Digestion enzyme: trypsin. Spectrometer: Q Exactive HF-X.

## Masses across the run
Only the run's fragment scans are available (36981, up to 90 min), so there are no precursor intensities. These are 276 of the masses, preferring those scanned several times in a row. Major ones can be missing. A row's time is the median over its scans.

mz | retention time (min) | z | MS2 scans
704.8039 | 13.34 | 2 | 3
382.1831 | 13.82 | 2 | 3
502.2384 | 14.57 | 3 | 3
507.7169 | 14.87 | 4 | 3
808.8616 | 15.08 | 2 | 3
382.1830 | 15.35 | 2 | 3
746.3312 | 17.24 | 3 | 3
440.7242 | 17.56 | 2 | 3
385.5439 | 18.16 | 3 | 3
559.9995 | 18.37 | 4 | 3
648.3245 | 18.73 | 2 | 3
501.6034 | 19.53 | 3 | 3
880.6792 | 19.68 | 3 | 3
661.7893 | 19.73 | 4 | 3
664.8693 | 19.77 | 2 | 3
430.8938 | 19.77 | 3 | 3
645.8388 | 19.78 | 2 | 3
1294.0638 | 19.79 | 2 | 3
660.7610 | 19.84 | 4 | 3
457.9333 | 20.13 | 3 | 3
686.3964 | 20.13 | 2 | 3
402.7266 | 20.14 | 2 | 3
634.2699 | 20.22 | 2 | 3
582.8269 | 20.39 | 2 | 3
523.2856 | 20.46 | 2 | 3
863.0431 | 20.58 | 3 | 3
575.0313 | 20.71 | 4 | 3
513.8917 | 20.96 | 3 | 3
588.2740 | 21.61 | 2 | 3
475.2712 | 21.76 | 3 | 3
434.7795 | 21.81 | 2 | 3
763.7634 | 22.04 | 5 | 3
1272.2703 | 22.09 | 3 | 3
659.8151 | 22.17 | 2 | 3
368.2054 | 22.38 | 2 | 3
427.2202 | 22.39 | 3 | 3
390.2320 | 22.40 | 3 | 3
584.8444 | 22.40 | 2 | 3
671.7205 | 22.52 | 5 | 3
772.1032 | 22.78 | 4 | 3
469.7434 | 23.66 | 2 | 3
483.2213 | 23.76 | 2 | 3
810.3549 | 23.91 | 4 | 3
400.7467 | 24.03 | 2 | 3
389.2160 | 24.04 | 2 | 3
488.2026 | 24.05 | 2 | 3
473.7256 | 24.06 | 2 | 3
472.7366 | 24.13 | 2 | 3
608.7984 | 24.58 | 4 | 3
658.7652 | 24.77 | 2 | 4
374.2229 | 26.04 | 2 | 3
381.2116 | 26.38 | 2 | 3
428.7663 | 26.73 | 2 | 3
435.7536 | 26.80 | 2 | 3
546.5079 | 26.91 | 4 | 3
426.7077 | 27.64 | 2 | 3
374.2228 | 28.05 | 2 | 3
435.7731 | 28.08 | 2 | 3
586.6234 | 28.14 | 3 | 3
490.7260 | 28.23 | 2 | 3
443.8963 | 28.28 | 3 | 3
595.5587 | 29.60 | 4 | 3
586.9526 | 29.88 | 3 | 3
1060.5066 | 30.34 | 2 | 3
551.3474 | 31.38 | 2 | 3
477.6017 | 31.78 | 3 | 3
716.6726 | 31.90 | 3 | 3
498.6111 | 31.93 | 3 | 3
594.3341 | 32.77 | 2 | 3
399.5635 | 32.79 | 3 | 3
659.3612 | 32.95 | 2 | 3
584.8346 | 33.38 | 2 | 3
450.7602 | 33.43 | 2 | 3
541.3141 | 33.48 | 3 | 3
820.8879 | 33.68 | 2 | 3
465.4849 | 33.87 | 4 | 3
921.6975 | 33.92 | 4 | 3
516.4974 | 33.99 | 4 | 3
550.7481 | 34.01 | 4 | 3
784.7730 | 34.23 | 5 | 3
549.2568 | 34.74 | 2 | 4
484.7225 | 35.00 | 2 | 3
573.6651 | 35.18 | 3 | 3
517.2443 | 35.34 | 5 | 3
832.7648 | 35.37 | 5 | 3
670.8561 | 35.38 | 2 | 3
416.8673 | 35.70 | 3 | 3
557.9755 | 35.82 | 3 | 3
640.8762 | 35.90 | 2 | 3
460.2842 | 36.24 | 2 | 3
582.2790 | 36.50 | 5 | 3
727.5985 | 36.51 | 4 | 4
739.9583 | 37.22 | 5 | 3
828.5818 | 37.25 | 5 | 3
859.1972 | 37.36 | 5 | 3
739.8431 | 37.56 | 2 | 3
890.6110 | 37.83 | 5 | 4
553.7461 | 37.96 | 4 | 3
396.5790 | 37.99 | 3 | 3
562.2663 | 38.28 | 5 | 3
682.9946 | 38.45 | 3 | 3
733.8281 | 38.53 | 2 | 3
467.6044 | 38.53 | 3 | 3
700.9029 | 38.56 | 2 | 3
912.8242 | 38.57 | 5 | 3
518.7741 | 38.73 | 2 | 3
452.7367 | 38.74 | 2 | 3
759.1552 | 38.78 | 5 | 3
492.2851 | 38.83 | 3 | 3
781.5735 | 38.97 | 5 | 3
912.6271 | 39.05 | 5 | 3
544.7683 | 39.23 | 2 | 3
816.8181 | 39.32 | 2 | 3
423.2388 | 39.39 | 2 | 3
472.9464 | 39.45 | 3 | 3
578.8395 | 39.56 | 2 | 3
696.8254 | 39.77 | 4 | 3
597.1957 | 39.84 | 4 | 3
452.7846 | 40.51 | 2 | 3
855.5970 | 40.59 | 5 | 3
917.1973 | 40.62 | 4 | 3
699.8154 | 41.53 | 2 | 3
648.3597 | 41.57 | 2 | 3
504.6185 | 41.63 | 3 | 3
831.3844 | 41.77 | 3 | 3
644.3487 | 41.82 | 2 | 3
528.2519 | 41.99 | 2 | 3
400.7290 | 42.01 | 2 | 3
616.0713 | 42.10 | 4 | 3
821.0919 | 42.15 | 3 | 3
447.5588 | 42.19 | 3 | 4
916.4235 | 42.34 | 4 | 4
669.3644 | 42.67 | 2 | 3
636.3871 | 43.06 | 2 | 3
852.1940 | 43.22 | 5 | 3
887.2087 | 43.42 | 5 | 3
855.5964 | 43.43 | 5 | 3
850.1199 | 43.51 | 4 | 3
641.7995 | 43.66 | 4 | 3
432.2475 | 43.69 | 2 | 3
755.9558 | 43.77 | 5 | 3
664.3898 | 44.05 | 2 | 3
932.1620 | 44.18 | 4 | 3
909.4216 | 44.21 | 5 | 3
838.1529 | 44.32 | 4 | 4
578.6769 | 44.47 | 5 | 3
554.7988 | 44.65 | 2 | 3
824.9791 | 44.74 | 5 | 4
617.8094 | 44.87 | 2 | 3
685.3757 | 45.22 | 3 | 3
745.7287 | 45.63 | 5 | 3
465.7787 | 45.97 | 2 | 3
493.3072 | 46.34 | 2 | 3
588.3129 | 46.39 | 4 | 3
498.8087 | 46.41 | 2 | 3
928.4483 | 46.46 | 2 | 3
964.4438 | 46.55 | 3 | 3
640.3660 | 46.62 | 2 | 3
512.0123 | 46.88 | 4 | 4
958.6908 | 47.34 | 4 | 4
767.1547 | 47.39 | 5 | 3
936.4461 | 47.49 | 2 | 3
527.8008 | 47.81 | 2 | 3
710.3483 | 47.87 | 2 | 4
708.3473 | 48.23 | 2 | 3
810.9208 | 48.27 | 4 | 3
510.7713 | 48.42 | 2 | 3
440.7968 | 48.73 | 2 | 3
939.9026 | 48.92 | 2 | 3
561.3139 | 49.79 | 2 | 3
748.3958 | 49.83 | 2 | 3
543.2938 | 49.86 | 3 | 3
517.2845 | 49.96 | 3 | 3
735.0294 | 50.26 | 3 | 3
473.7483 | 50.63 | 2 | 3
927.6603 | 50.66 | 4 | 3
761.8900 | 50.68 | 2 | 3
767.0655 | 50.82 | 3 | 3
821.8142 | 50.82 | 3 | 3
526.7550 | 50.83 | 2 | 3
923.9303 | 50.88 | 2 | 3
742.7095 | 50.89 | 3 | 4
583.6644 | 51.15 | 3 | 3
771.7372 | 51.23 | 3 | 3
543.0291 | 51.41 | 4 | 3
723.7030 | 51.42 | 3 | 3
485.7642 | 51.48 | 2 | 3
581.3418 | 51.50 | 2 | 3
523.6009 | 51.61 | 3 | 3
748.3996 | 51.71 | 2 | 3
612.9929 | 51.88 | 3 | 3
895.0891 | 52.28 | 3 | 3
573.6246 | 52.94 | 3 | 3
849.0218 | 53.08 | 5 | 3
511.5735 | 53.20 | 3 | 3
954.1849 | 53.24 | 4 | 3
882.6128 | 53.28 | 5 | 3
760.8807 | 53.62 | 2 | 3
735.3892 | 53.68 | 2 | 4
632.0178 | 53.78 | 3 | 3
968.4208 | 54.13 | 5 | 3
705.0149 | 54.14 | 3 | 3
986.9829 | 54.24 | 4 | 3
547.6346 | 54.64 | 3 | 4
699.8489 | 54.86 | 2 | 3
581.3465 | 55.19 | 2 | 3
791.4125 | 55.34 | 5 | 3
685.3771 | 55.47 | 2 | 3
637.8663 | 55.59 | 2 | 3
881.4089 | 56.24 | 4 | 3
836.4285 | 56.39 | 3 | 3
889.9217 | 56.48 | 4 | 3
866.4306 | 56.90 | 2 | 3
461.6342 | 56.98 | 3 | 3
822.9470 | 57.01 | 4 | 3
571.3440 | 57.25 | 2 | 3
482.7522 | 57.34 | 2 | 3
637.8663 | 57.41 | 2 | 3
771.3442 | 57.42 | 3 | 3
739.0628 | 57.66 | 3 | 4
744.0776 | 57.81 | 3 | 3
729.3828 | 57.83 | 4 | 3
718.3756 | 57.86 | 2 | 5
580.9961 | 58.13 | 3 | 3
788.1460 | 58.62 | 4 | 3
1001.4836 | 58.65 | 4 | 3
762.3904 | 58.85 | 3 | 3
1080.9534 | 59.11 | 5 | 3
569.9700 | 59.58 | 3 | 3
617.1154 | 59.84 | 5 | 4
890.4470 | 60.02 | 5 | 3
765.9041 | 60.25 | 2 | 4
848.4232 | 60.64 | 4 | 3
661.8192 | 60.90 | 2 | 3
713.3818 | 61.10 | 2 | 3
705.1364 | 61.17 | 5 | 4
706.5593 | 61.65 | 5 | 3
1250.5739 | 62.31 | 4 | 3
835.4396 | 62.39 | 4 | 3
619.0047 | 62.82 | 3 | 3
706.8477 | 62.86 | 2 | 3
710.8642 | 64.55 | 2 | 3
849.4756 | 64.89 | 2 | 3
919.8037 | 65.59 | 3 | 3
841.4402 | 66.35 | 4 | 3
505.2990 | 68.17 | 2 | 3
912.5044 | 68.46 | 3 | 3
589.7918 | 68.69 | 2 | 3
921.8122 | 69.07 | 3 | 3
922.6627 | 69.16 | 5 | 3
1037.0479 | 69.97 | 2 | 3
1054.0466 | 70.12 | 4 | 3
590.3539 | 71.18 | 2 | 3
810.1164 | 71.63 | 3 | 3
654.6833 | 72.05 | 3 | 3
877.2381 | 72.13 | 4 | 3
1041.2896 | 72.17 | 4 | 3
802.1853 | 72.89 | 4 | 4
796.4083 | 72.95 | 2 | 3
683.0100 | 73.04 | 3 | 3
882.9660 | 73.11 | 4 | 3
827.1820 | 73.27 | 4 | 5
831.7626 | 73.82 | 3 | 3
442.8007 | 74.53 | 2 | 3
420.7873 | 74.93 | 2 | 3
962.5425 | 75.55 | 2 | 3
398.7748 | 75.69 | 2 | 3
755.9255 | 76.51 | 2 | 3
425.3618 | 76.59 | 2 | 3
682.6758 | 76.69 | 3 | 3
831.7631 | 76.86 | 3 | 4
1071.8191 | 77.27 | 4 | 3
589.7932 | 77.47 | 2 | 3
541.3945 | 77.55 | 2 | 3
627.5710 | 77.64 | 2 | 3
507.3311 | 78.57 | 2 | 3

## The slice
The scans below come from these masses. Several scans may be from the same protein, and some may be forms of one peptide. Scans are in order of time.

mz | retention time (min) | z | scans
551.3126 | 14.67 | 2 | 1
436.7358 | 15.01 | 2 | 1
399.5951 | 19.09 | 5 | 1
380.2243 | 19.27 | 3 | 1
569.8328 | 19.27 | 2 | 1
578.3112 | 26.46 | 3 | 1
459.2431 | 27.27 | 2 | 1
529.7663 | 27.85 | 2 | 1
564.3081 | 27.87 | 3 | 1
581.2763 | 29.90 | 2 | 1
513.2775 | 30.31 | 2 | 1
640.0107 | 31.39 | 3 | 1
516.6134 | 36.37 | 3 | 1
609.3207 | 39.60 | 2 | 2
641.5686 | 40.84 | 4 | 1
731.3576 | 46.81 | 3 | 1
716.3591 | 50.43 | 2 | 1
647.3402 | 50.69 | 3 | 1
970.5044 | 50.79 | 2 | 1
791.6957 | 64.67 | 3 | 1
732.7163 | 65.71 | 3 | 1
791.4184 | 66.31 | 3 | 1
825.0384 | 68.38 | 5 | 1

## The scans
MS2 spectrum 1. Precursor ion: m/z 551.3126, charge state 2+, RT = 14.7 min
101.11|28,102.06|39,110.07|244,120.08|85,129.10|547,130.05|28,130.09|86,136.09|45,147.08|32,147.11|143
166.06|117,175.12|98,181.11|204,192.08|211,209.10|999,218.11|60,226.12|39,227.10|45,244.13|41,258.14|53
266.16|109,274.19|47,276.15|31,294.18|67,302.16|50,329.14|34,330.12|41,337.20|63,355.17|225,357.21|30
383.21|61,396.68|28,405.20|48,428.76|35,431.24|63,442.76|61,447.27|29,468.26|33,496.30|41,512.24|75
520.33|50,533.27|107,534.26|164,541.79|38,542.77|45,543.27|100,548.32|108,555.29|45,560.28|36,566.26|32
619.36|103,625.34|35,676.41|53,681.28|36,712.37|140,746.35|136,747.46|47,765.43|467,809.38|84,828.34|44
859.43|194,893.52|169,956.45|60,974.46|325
Interpreted peaks:
mz,ion
147.08,y1 +Q
218.11,y2 +A
355.17,y3 +H
468.26,y4 +I
555.29,y5 +S
765.43,y7 +PL
383.21,y7^2+
893.52,y8 +K
447.27,y8^2+
209.10,b2 +AH
337.20,b3 +K
747.46,b7
442.76,b8^2+ +H
130.05,y1-NH3
181.11,a2
548.32,PLSIH internal
619.36,PLSIHA internal
101.11,immonium K
110.07,immonium H
Leading candidate: AHKPLSIHAQ
Certainty: 99%

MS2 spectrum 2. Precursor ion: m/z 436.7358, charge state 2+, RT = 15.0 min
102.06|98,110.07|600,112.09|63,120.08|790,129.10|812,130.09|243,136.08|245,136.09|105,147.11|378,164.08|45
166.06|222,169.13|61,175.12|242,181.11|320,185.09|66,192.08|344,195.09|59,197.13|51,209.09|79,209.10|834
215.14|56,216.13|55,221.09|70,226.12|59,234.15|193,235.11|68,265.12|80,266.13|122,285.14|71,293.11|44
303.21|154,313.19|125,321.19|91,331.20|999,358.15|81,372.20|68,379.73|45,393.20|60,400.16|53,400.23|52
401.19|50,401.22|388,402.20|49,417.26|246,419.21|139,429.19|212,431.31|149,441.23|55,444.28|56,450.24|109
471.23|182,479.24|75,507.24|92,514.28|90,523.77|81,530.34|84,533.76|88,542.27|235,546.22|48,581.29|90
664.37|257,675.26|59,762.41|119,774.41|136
Interpreted peaks:
mz,ion
147.11,y1 +K
234.15,y2 +S
331.20,y3 +P
444.28,y4 +I
664.37,y6 +GY
401.22,y7^2+ +H
209.10,b2 +AH
266.13,b3 +G
429.19,b4 +Y
542.27,b5 +I
129.10,y1-H2O
130.09,y1-NH3
216.13,y2-H2O
313.19,y3-H2O
181.11,a2
401.19,a4
514.28,a5
185.09,PS internal
195.09,HG internal
221.09,GY internal
358.15,HGY internal
471.23,HGYI internal
110.07,immonium H
136.08,immonium Y
Leading candidate: AHGYIPSK
Certainty: 99%
From: Plasminogen (PLG, P00747)

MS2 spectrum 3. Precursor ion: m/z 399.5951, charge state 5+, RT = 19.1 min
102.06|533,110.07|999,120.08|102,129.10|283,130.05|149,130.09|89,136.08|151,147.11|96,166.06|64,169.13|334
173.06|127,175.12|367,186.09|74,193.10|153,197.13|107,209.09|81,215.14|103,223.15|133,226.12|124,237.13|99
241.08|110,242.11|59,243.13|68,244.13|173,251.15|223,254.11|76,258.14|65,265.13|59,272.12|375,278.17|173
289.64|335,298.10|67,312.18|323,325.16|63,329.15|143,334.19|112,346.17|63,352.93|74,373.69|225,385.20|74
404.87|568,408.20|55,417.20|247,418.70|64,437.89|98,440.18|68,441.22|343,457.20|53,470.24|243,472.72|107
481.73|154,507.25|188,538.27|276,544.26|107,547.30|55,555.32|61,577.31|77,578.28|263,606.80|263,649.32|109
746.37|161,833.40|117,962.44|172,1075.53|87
Interpreted peaks:
mz,ion
175.12,y1 +R
312.18,y2 +H
441.22,y3 +E
578.28,y4 +H
289.64,y4^2+
649.32,y5 +A
325.16,y5^2+
746.37,y6 +P
373.69,y6^2+
833.40,y7 +S
417.20,y7^2+
962.44,y8 +E
481.73,y8^2+
1075.53,y9 +L
538.27,y9^2+
606.80,y10^2+ +H
404.87,y10^3+
437.89,y11^3+ +V
470.24,y12^3+ +P
173.06,b2 +DG
272.12,b3 +V
329.15,b4 +G
457.20,b5 +Q
408.20,y7-H2O^2+
472.72,y8-H2O^2+
254.11,b3-H2O
440.18,b5-NH3
244.13,a3
169.13,PV-CO internal
186.09,GQ internal
197.13,PV internal
215.14,LE-CO internal
223.15,HL-CO internal
237.13,VH internal
243.13,LE internal
251.15,HL internal
334.19,PVH internal
102.06,immonium E
110.07,immonium H
Leading candidate: DGVGQEPVHLESPAHEHR
Certainty: 99%

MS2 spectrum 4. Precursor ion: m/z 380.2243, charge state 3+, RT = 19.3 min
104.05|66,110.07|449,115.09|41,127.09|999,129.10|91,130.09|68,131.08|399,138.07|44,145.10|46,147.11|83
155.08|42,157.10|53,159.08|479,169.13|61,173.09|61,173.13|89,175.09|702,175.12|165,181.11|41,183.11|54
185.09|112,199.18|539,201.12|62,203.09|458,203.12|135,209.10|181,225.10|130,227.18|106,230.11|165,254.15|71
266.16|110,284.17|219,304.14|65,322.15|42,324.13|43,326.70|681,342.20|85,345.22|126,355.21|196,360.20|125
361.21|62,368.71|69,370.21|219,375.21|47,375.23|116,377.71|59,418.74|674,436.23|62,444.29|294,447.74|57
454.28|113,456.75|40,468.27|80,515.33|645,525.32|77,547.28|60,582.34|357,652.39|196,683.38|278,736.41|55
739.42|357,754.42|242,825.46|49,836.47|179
Interpreted peaks:
mz,ion
147.11,y1 +K
284.17,y2 +H
355.21,y3 +A
454.28,y4 +V
525.32,y5 +A
582.34,y6 +G
683.38,y7 +T
342.20,y7^2+
754.42,y8 +A
377.71,y8^2+
825.46,y9 +A
456.75,y10^2+ +S
227.18,b2 +LL
129.10,y1-H2O
130.09,y1-NH3
266.16,y2-H2O
736.41,y8-H2O
368.71,y8-H2O^2+
447.74,y10-H2O^2+
199.18,a2
230.11,SAA internal
110.07,immonium H
Leading candidate: LLSAATGAVAHK
Certainty: 99%

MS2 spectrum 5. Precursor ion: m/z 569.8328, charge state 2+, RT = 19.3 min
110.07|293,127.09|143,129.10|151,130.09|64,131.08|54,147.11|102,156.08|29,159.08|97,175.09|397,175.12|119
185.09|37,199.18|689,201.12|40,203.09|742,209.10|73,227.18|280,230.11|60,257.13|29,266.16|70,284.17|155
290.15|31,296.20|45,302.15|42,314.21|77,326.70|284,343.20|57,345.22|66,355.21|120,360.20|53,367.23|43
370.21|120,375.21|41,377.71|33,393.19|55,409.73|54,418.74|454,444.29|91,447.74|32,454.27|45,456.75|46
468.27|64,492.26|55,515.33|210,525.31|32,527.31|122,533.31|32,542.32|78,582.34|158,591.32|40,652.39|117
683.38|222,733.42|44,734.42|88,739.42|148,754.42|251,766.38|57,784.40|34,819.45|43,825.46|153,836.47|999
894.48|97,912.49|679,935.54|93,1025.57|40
The same neutral mass as scan 4, at another charge and at about the same time. Recurring here: that scan's y4, y5, y6, y7, y8, y8^2+, y9 and y10^2+.
Interpreted peaks:
mz,ion
147.11,y1 +K
284.17,y2 +H
355.21,y3 +A
454.27,y4 +V
525.31,y5 +A
582.34,y6 +G
683.38,y7 +T
754.42,y8 +A
377.71,y8^2+
825.46,y9 +A
912.49,y10 +S
456.75,y10^2+
1025.57,y11 +L
227.18,b2 +LL
314.21,b3 +S
129.10,y1-H2O
130.09,y1-NH3
266.16,y2-H2O
894.48,y10-H2O
447.74,y10-H2O^2+
296.20,b3-H2O
367.23,b4-H2O
199.18,a2
230.11,SAA internal
343.20,LSAA internal
110.07,immonium H
Leading candidate: LLSAATGAVAHK
Certainty: 99%

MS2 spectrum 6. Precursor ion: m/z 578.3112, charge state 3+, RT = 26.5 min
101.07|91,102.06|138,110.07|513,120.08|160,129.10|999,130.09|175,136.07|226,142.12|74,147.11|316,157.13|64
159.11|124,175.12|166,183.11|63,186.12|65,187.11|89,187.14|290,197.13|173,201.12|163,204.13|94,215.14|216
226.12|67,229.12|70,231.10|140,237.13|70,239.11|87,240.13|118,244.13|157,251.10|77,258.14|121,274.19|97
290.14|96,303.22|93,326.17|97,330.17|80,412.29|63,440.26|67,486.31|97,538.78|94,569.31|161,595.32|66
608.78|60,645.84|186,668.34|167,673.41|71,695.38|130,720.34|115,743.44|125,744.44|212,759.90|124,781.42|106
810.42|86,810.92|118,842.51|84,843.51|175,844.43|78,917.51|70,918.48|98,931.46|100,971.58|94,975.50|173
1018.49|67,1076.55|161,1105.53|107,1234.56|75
Interpreted peaks:
mz,ion
147.11,y1 +K
303.22,y2 +R
668.34,y5 +SYD
781.42,y6 +I
918.48,y7 +H
975.50,y8 +G
1076.55,y9 +T
538.78,y9^2+
595.32,y10^2+ +L
645.84,y11^2+ +T
695.38,y12^2+ +V
759.90,y13^2+ +E
810.42,y14^2+ +T
215.14,b2 +IT
129.10,y1-H2O
130.09,y1-NH3
197.13,b2-H2O
326.17,b3-H2O
187.14,a2
330.17,TEV internal
102.06,immonium E
110.07,immonium H
136.07,immonium Y
810.92,y14^2+ isotope
Leading candidate: ITEVTLTGHISYDRK
Certainty: 99%

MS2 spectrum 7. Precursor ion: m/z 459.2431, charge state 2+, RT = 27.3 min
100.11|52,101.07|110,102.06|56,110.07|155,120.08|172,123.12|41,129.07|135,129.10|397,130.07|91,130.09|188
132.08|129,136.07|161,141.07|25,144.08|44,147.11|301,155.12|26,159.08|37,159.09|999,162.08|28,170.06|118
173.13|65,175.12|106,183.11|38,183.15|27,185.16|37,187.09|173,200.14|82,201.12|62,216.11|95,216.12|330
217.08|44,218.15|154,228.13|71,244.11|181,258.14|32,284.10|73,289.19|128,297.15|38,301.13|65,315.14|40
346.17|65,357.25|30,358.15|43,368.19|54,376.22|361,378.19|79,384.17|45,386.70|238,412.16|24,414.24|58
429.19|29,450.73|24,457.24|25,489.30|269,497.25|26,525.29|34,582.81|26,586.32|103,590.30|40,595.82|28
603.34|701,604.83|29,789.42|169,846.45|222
Interpreted peaks:
mz,ion
147.11,y1 +K
218.15,y2 +A
289.19,y3 +A
376.22,y4 +S
489.30,y5 +L
603.34,y6 +N
789.42,y7 +W
846.45,y8 +G
129.07,b2 +AG
315.14,b3 +W
429.19,b4 +N
129.10,y1-H2O
130.09,y1-NH3
200.14,y2-H2O
201.12,y2-NH3
586.32,y6-NH3
386.70,y7-NH3^2+
412.16,b4-NH3
101.07,a2
450.73,precursor-NH3^2+
141.07,SA-H2O internal
159.08,SA internal
216.11,GW-CO internal
228.13,NL internal
244.11,GW internal
301.13,WN internal
358.15,GWN internal
159.09,immonium W
Leading candidate: AGWNLSAAK
Certainty: 99%

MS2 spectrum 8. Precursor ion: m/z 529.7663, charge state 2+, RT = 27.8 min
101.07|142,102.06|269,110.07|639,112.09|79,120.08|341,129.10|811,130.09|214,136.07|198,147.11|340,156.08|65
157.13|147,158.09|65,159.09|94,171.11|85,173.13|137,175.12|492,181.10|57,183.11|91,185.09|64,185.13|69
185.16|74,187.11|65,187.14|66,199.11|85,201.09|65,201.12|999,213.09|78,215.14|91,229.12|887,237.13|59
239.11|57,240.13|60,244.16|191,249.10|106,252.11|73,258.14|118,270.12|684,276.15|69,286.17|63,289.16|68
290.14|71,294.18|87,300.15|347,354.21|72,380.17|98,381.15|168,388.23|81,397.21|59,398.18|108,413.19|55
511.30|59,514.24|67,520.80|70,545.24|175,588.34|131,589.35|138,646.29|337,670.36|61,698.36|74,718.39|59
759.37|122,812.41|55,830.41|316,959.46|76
Interpreted peaks:
mz,ion
270.12,y2 +HN
398.18,y3 +Q
545.24,y4 +F
646.29,y5 +T
759.37,y6 +L
830.41,y7 +A
959.46,y8 +E
229.12,b2 +VE
300.15,b3 +A
252.11,y2-H2O
380.17,y3-H2O
381.15,y3-NH3
812.41,y7-H2O
201.12,a2
157.13,AL-CO internal
185.13,AL internal
187.14,LT-CO internal
201.09,EA internal
215.14,LT internal
286.17,ALT internal
413.19,FQH internal
514.24,TFQH internal
101.07,immonium Q
102.06,immonium E
110.07,immonium H
120.08,immonium F
Leading candidate: VEALTFQHN
Certainty: 99%

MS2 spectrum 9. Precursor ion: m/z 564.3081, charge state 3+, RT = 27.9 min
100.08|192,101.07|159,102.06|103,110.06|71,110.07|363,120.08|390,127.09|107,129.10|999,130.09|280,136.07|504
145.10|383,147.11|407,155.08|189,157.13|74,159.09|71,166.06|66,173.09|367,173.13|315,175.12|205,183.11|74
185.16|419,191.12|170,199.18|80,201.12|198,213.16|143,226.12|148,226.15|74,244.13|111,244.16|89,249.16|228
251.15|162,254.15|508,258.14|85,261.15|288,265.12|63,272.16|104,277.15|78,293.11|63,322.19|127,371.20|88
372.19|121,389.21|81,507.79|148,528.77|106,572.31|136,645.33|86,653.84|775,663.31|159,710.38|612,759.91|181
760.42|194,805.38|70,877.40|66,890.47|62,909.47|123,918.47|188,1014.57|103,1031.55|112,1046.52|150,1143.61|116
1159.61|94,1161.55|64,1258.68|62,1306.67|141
Interpreted peaks:
mz,ion
147.11,y1 +K
261.15,y2 +N
389.21,y3 +Q
1014.57,y9
507.79,y9^2+
1143.61,y10 +E
572.31,y10^2+
1306.67,y11 +Y
653.84,y11^2+
710.38,y12^2+ +I
759.91,y13^2+ +V
173.09,b2 +AT
272.16,b3 +V
129.10,y1-H2O
130.09,y1-NH3
244.13,y2-NH3
371.20,y3-H2O
372.19,y3-NH3
645.33,y11-NH3^2+
155.08,b2-H2O
254.15,b3-H2O
145.10,a2
244.16,a3
173.13,TV-CO internal
183.11,TV-H2O internal
185.16,VI-CO internal
201.12,TV internal
213.16,VI internal
249.16,IY-CO internal
265.12,YE-CO internal
277.15,IY internal
293.11,YE internal
101.07,immonium Q
102.06,immonium E
136.07,immonium Y
760.42,y13^2+ isotope
Leading candidate: ATVIYEGERVAIQNK
Certainty: 99%

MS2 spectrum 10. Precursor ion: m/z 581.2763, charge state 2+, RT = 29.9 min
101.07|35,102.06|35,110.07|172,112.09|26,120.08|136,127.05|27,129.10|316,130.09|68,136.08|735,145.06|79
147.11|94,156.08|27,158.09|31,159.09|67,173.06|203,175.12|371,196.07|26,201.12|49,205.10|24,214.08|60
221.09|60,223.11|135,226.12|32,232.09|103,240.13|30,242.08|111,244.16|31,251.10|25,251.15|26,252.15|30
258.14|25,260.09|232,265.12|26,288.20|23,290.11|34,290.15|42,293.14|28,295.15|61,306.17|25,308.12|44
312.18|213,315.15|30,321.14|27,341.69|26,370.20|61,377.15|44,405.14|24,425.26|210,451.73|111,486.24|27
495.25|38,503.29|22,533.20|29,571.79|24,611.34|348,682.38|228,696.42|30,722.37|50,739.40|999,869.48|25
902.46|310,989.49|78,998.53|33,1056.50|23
Interpreted peaks:
mz,ion
175.12,y1 +R
312.18,y2 +H
425.26,y3 +L
611.34,y4 +W
682.38,y5 +A
341.69,y5^2+
739.40,y6 +G
370.20,y6^2+
902.46,y7 +Y
451.73,y7^2+
989.49,y8 +S
495.25,y8^2+
173.06,b2 +DG
260.09,b3 +S
158.09,y1-NH3
295.15,y2-NH3
722.37,y6-NH3
486.24,y8-H2O^2+
242.08,b3-H2O
405.14,b4-H2O
533.20,b6-H2O
145.06,a2
232.09,a3
221.09,YG internal
223.11,SY-CO internal
251.10,SY internal
251.15,LH internal
290.11,GSY-H2O internal
308.12,GSY internal
315.15,GAW internal
110.07,immonium H
112.09,immonium R-NH3
136.08,immonium Y
159.09,immonium W
Leading candidate: DGSYGAWLHR
Certainty: 99%

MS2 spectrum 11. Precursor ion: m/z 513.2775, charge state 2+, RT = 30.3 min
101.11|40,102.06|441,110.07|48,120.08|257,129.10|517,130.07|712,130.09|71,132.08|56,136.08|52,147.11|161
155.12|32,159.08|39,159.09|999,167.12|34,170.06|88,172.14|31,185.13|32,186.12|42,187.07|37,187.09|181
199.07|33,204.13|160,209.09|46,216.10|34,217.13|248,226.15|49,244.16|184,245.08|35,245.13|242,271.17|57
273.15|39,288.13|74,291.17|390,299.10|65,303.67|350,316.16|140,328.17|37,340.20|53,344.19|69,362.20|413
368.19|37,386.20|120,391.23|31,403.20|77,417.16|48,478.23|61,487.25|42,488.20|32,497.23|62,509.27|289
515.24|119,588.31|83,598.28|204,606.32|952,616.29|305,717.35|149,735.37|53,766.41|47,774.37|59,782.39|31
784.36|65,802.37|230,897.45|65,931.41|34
Interpreted peaks:
mz,ion
147.11,y1 +K
244.16,y2 +P
391.23,y3 +F
766.41,y6 +EVF
897.45,y7 +M
782.39,b6
129.10,y1-H2O
130.09,y1-NH3
226.15,y2-H2O
101.11,a1
102.06,immonium E
120.08,immonium F
Leading candidate: KMEVFFPK
Certainty: 90%
Likely co-fragmented peptide: KAADETWEPFASGK, charge 3, m/z 512.92; its peaks: y2 204.13, b3 271.17, y3 291.17, y4 362.20, b4 386.20, y5 509.27, b5 515.24, y6 606.32, b6 616.29, y7 735.37, b7 802.37, b8 931.41

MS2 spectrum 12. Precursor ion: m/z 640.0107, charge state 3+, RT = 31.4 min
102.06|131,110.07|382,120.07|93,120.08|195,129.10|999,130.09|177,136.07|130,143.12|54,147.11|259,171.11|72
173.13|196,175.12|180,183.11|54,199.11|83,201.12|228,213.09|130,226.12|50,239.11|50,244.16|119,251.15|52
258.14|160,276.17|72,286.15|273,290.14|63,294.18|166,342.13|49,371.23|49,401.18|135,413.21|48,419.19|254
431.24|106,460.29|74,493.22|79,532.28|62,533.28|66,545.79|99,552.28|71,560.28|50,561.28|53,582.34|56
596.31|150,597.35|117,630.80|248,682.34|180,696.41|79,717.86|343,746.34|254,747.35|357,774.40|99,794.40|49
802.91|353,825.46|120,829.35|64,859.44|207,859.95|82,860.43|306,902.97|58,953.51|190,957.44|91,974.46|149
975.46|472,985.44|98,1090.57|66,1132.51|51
Interpreted peaks:
mz,ion
175.12,y1 +R
460.29,y4 +TAL
597.35,y5 +H
696.41,y6 +V
825.46,y7 +E
953.51,y8 +Q
1090.57,y9 +H
545.79,y9^2+
596.31,y10^2+ +T
682.34,y12^2+ +GD
717.86,y13^2+ +A
774.40,y14^2+ +L
802.91,y15^2+ +G
902.97,y17^2+ +SL
201.12,b2 +LS
371.23,b4 +LG
794.40,y15-NH3^2+
183.11,b2-H2O
173.13,a2
258.14,SLG internal
102.06,immonium E
110.07,immonium H
Leading candidate: LSLGLAGDTHQEVHTALR
Certainty: 99%

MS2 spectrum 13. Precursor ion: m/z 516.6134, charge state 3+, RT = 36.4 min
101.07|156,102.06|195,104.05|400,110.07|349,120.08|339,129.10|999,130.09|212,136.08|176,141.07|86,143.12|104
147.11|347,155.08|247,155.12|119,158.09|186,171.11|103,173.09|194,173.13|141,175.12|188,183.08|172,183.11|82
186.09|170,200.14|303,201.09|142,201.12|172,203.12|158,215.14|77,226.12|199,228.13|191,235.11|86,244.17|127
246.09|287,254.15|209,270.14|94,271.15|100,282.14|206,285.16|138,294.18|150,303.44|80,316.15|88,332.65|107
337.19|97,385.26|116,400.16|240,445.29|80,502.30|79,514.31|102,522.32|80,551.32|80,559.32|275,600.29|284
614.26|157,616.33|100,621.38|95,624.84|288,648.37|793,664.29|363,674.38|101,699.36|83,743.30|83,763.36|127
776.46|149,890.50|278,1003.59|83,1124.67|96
Interpreted peaks:
mz,ion
147.11,y1 +K
294.18,y2 +F
551.32,y5 +GSL
648.37,y6 +P
776.46,y7 +K
890.50,y8 +N
1003.59,y9 +I
502.30,y9^2+
559.32,y10^2+ +N
624.84,y11^2+ +M
674.38,y12^2+ +V
201.09,b2 +EA
129.10,y1-H2O
130.09,y1-NH3
616.33,y11-NH3^2+
183.08,b2-H2O
282.14,b3-H2O
102.06,a1
173.09,a2
104.05,immonium M
120.08,immonium F
Leading candidate: EAVMNINKPGSLFK
Certainty: 99%

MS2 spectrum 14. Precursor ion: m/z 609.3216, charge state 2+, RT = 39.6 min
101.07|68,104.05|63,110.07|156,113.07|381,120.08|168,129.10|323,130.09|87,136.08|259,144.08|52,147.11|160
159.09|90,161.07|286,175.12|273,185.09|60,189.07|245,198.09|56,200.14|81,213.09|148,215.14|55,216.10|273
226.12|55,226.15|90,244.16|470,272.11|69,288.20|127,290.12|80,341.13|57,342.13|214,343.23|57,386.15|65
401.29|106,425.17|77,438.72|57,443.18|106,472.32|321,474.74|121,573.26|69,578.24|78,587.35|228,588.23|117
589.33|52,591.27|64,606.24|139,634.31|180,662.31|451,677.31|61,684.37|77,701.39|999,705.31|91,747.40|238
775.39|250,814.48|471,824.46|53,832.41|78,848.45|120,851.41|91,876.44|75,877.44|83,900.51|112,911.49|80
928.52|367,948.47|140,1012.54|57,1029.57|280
Interpreted peaks:
mz,ion
175.12,y1 +R
288.20,y2 +L
401.29,y3 +L
472.32,y4 +A
587.35,y5 +D
701.39,y6 +N
814.48,y7 +I
928.52,y8 +N
1029.57,y9 +T
189.07,b2 +GM
290.12,b3 +T
684.37,y6-NH3
911.49,y8-NH3
1012.54,y9-NH3
272.11,b3-H2O
386.15,b4-H2O
161.07,a2
198.09,TN-H2O internal
216.10,TN internal
104.05,immonium M
Leading candidate: GMTNINDALLR
Certainty: 99%

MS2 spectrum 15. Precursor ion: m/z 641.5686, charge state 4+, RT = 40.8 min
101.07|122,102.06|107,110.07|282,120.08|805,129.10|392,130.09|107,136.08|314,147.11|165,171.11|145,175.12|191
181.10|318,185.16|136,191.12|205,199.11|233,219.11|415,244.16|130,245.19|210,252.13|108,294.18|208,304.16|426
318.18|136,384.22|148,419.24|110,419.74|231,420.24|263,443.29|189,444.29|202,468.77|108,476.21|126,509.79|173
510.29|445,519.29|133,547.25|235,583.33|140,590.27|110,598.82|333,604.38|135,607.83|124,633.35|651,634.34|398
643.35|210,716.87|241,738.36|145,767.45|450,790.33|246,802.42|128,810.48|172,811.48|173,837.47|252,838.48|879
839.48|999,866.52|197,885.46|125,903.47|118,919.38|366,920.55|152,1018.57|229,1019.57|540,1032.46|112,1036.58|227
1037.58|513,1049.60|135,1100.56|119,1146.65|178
Interpreted peaks:
mz,ion
175.12,y1 +R
304.16,y2 +E
476.21,y4 +GD
547.25,y5 +A
790.33,y7 +NE
919.38,y8 +E
1032.46,y9 +I
590.27,b5
802.42,b7 +IV
903.47,b8 +T
607.83,b11^2+ +PLT
643.35,b12^2+ +A
716.87,b13^2+ +M(ox)
885.46,b8-H2O
598.82,b11-H2O^2+
634.34,b12-H2O^2+
102.06,immonium E
110.07,immonium H
Leading candidate: SLDHHIVTPLTAM(ox)VIENEAGDER
Certainty: 99%

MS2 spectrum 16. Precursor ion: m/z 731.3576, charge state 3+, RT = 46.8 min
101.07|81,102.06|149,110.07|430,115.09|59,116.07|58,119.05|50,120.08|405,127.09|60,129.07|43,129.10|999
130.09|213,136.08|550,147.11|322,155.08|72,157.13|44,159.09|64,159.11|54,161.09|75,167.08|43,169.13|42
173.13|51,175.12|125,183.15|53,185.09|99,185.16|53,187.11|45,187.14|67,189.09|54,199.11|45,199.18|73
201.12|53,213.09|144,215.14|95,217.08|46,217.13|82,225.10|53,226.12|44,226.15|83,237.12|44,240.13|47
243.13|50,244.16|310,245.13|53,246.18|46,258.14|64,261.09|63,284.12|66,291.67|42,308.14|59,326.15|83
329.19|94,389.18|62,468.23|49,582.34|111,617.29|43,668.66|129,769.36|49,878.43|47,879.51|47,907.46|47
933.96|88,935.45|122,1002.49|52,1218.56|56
Interpreted peaks:
mz,ion
147.11,y1 +K
935.45,y10
468.23,y10^2+
617.29,b5
129.10,y1-H2O
130.09,y1-NH3
187.11,y2-NH3
101.07,immonium Q
110.07,immonium H
Leading candidate: HRADHRSSPNVAN(-nh3)QPPSPGGK
Certainty: 20%
Next best: HRADHRSSPNVANQ(-nh3)PPSPGGK, probability 10%; none of these, probability 70%
These differ only in where the modification sits.

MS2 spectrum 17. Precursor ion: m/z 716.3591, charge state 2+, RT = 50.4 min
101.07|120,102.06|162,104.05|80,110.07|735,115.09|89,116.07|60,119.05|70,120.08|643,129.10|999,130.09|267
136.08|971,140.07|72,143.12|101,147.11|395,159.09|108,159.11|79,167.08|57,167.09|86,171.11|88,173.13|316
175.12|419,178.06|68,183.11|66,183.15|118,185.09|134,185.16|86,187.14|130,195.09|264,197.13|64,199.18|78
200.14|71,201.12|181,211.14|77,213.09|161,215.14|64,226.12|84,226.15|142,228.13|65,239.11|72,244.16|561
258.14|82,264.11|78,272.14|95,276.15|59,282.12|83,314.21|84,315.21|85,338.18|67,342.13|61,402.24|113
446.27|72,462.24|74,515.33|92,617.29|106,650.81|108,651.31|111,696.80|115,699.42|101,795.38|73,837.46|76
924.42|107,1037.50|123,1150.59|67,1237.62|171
Interpreted peaks:
mz,ion
175.12,y1 +R
462.24,y3 +TW
795.38,y6 +AFD
924.42,y7 +E
1037.50,y8 +I
1150.59,y9 +L
1237.62,y10 +S
195.09,b2 +GH
282.12,b3 +S
264.11,b3-H2O
167.09,a2
314.21,SLI internal
338.18,HSL internal
102.06,immonium E
110.07,immonium H
120.08,immonium F
159.09,immonium W
Leading candidate: GHSLIEAFDTWR
Certainty: 90%

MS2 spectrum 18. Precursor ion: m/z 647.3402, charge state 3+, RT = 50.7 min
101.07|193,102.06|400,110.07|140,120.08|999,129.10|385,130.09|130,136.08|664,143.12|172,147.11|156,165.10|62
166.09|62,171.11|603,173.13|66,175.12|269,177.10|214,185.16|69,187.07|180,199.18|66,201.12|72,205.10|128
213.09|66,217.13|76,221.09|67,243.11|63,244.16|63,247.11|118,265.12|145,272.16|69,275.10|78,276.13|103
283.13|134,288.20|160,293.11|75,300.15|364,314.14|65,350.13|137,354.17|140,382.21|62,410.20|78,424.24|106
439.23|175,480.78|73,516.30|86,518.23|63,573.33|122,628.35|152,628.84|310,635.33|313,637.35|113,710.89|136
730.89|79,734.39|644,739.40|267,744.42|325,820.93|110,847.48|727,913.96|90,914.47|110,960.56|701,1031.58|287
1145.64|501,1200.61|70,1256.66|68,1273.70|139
Interpreted peaks:
mz,ion
175.12,y1 +R
439.23,y3 +YT
516.30,y8^2+
1145.64,y9 +N
573.33,y9^2+
1273.70,y10 +Q
637.35,y10^2+
710.89,y11^2+ +F
739.40,y12^2+ +G
820.93,y13^2+ +Y
913.96,y15^2+ +GE
171.11,b2 +LG
300.15,b3 +E
628.35,y10-H2O^2+
628.84,y10-NH3^2+
730.89,y12-NH3^2+
143.12,a2
272.16,a3
177.10,GF-CO internal
187.07,GE internal
205.10,GF internal
221.09,YG internal
243.11,QN internal
247.11,YT-H2O internal
265.12,YT internal
275.10,EY-H2O internal
276.13,FQ internal
293.11,EY internal
350.13,GEY internal
101.07,immonium Q
102.06,immonium E
120.08,immonium F
136.08,immonium Y
914.47,y15^2+ isotope
Leading candidate: LGEYGFQNE(-h2o)LIVRYTR
Certainty: 70%
Next best: LGEYGFQNELIVRYT(-h2o)R, probability 10%; none of these, probability 20%
These differ only in where the modification sits.

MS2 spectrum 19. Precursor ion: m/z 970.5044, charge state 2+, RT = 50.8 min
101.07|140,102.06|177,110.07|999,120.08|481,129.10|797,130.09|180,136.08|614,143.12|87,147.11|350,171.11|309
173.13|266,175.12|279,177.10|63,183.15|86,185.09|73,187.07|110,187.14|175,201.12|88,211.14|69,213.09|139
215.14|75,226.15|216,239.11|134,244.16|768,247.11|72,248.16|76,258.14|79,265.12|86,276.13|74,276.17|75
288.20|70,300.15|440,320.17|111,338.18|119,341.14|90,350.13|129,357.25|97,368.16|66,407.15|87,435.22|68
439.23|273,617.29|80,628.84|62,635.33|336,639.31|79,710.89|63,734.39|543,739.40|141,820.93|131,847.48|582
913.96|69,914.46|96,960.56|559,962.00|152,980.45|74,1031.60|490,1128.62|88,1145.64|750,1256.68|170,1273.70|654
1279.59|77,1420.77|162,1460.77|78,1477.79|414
Interpreted peaks:
mz,ion
175.12,y1 +R
276.17,y2 +T
439.23,y3 +Y
1031.60,y8
1145.64,y9 +N
1273.70,y10 +Q
1420.77,y11 +F
710.89,y11^2+
1477.79,y12 +G
739.40,y12^2+
820.93,y13^2+ +Y
913.96,y15^2+ +GE
171.11,b2 +LG
300.15,b3 +E
1128.62,y9-NH3
1256.68,y10-NH3
628.84,y10-NH3^2+
1460.77,y12-NH3
143.12,a2
962.00,precursor-NH3^2+
187.07,GE internal
247.11,YT-H2O internal
265.12,YT internal
276.13,FQ internal
320.17,RY internal
350.13,GEY internal
368.16,YGF internal
407.15,GEYG internal
101.07,immonium Q
102.06,immonium E
120.08,immonium F
136.08,immonium Y
914.46,y15^2+ isotope
Leading candidate: LGEYGFQNE(-h2o)LIVRYTR
Certainty: 80%
Next best: none of these, probability 20%

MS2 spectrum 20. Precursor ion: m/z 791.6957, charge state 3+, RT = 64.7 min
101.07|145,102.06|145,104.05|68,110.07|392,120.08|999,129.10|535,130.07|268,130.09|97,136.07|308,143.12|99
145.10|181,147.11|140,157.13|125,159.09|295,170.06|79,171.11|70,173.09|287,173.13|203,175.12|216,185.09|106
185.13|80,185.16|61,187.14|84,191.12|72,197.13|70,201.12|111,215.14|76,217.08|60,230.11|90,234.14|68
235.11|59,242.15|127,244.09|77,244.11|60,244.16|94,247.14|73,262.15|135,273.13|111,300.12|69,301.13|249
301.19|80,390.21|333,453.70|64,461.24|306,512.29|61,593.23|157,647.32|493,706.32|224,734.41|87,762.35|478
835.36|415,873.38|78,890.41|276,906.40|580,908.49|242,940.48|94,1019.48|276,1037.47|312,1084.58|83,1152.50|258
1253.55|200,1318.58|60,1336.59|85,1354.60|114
Interpreted peaks:
mz,ion
175.12,y1 +R
262.15,y2 +S
390.21,y4 +GA
461.24,y5 +A
647.32,y6 +W
762.35,y7 +D
890.41,y8 +Q
1037.47,y9 +F
1152.50,y10 +D
1253.55,y11 +T
1354.60,y12 +T
301.13,b2 +HY
593.23,b4 +YE
706.32,b5 +L
835.36,b6 +E
906.40,b7 +A
453.70,b7^2+
1019.48,b8 +L
1336.59,b11 +TTD
873.38,y8-NH3
1318.58,b11-H2O
273.13,a2
157.13,AL-CO internal
185.13,AL internal
187.14,LT-CO internal
197.13,LT-H2O internal
215.14,LT internal
217.08,TD internal
244.09,QD internal
101.07,immonium Q
102.06,immonium E
110.07,immonium H
120.08,immonium F
136.07,immonium Y
159.09,immonium W
Leading candidate: HYYELEALTTDFQDWAGASR
Certainty: 99%

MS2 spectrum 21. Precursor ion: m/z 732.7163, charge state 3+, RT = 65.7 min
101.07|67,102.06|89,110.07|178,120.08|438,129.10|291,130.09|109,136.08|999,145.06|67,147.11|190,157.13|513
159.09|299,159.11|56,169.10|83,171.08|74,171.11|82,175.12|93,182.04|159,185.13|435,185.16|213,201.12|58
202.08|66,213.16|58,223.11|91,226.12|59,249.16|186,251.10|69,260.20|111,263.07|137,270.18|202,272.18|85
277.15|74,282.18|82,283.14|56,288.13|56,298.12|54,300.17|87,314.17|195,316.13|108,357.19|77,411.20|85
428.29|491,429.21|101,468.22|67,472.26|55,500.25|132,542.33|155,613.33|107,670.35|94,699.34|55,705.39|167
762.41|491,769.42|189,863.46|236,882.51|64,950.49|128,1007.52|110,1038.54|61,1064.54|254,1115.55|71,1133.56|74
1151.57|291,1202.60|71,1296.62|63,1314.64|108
Interpreted peaks:
mz,ion
147.11,y1 +K
260.20,y2 +L
428.29,y4 +PA
542.33,y5 +N
705.39,y6 +Y
762.41,y7 +G
863.46,y8 +T
950.49,y9 +S
1007.52,y10 +G
1064.54,y11 +G
1151.57,y12 +S
1314.64,y13 +Y
185.13,b2 +AL
314.17,b3 +E
500.25,b4 +W
613.33,b5 +L
670.35,b6 +G
769.42,b7 +V
882.51,b8 +I
129.10,y1-H2O
130.09,y1-NH3
1133.56,y12-H2O
1296.62,y13-H2O
157.13,a2
472.26,a4
145.06,SG internal
169.10,PA internal
171.11,LG internal
185.16,VI-CO internal
202.08,SGG internal
213.16,VI internal
223.11,YS-CO internal
249.16,IY-CO internal
251.10,YS internal
270.18,LGV internal
272.18,WL-CO internal
277.15,IY internal
282.18,PAL internal
283.14,NPA internal
288.13,EW-CO internal
298.12,EW-H2O internal
300.17,WL internal
316.13,EW internal
357.19,WLG internal
411.20,LEW-H2O internal
429.21,LEW internal
102.06,immonium E
136.08,immonium Y
159.09,immonium W
Leading candidate: ALEWLGVIYSGGSTGYNPALK
Certainty: 99%

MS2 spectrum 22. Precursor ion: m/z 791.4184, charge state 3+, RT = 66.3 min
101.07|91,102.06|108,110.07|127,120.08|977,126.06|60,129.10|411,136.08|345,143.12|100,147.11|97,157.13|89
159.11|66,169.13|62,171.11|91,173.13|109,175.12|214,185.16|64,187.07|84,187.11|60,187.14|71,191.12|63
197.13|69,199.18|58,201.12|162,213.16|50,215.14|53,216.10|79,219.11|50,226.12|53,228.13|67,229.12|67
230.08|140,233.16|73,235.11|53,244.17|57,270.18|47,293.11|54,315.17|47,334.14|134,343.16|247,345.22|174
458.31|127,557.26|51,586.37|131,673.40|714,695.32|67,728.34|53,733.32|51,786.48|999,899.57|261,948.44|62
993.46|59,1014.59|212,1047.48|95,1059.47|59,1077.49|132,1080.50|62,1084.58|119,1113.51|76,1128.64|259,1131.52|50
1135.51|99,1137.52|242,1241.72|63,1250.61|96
Interpreted peaks:
mz,ion
175.12,y1 +R
345.22,y3 +GI
458.31,y4 +L
586.37,y5 +Q
673.40,y6 +S
786.48,y7 +L
899.57,y8 +I
1014.59,y9 +D
1128.64,y10 +N
1241.72,y11 +L
235.11,b2 +FS
1131.52,b8
1113.51,b8-H2O
557.26,b8-H2O^2+
728.34,b11-H2O^2+
143.12,LG-CO internal
171.11,LG internal
173.13,SI-CO internal
201.12,SI internal
216.10,SQ internal
228.13,LN internal
229.12,DI internal
230.08,ND internal
293.11,YE internal
343.16,LND internal
101.07,immonium Q
102.06,immonium E
120.08,immonium F
136.08,immonium Y
Leading candidate: FSIK(hex)SNYELNDILSQLGIR
Certainty: 85%
Next best: none of these, probability 15%

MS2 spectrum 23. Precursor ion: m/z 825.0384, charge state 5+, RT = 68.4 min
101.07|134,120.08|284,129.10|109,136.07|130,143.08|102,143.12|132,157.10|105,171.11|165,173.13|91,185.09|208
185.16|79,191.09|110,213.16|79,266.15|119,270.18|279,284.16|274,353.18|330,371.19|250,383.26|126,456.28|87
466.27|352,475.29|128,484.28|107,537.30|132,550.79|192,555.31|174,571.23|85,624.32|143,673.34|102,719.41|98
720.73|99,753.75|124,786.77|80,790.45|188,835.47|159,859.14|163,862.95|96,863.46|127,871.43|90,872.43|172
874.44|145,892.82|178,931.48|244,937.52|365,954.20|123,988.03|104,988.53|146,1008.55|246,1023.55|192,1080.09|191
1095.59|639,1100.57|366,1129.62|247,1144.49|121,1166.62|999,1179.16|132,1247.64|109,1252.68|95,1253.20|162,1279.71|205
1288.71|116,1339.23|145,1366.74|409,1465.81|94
Interpreted peaks:
mz,ion
1100.57,y9
550.79,y9^2+
1247.64,y10 +F
624.32,y10^2+
862.95,y15^2+
931.48,y16^2+ +H
988.03,y17^2+ +L
1023.55,y18^2+ +A
1080.09,y19^2+ +I
1129.62,y20^2+ +V
1179.16,y21^2+ +V
1252.68,y22^2+ +F
835.47,y22^3+
859.14,y23^3+ +A
892.82,y24^3+ +T
954.20,y26^3+ +AL
673.34,b7
1279.71,y23-NH3^2+
1144.49,b12-H2O
191.09,a2
270.18,GLV internal
353.18,EQL-H2O internal
371.19,EQL internal
383.26,VVIA internal
101.07,immonium Q
120.08,immonium F
863.46,y15^2+ isotope
988.53,y17^2+ isotope
Leading candidate: SMQGGLVGSDETVALTAFVVIALHHGLAVFPEKNSEQLR
Certainty: 90%

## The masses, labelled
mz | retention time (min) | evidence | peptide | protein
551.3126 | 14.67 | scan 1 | AHKPLSIHAQ | -
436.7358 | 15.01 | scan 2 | AHGYIPSK | PLG
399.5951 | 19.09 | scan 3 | DGVGQEPVHLESPAHEHR | -
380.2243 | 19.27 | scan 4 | LLSAATGAVAHK | -
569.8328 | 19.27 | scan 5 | LLSAATGAVAHK | -
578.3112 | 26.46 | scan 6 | ITEVTLTGHISYDRK | -
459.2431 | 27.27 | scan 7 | AGWNLSAAK | -
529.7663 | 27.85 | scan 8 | VEALTFQHN | -
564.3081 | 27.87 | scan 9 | ATVIYEGERVAIQNK | -
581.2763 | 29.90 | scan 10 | DGSYGAWLHR | -
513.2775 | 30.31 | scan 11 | KMEVFFPK | -
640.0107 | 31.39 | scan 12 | LSLGLAGDTHQEVHTALR | -
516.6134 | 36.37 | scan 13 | EAVMNINKPGSLFK | -
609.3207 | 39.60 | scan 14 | GMTNINDALLR | -
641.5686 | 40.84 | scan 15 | SLDHHIVTPLTAM(ox)VIENEAGDER | -
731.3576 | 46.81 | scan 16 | HRADHRSSPNVAN(-nh3)QPPSPGGK (only a guess) | -
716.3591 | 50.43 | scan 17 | GHSLIEAFDTWR | -
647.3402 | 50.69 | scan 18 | LGEYGFQNE(-h2o)LIVRYTR (site uncertain) | -
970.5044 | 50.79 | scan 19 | LGEYGFQNE(-h2o)LIVRYTR (uncertain) | -
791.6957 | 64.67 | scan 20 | HYYELEALTTDFQDWAGASR | -
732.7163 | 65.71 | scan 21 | ALEWLGVIYSGGSTGYNPALK | -
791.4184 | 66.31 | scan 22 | FSIK(hex)SNYELNDILSQLGIR | -
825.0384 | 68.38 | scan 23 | SMQGGLVGSDETVALTAFVVIALHHGLAVFPEKNSEQLR | -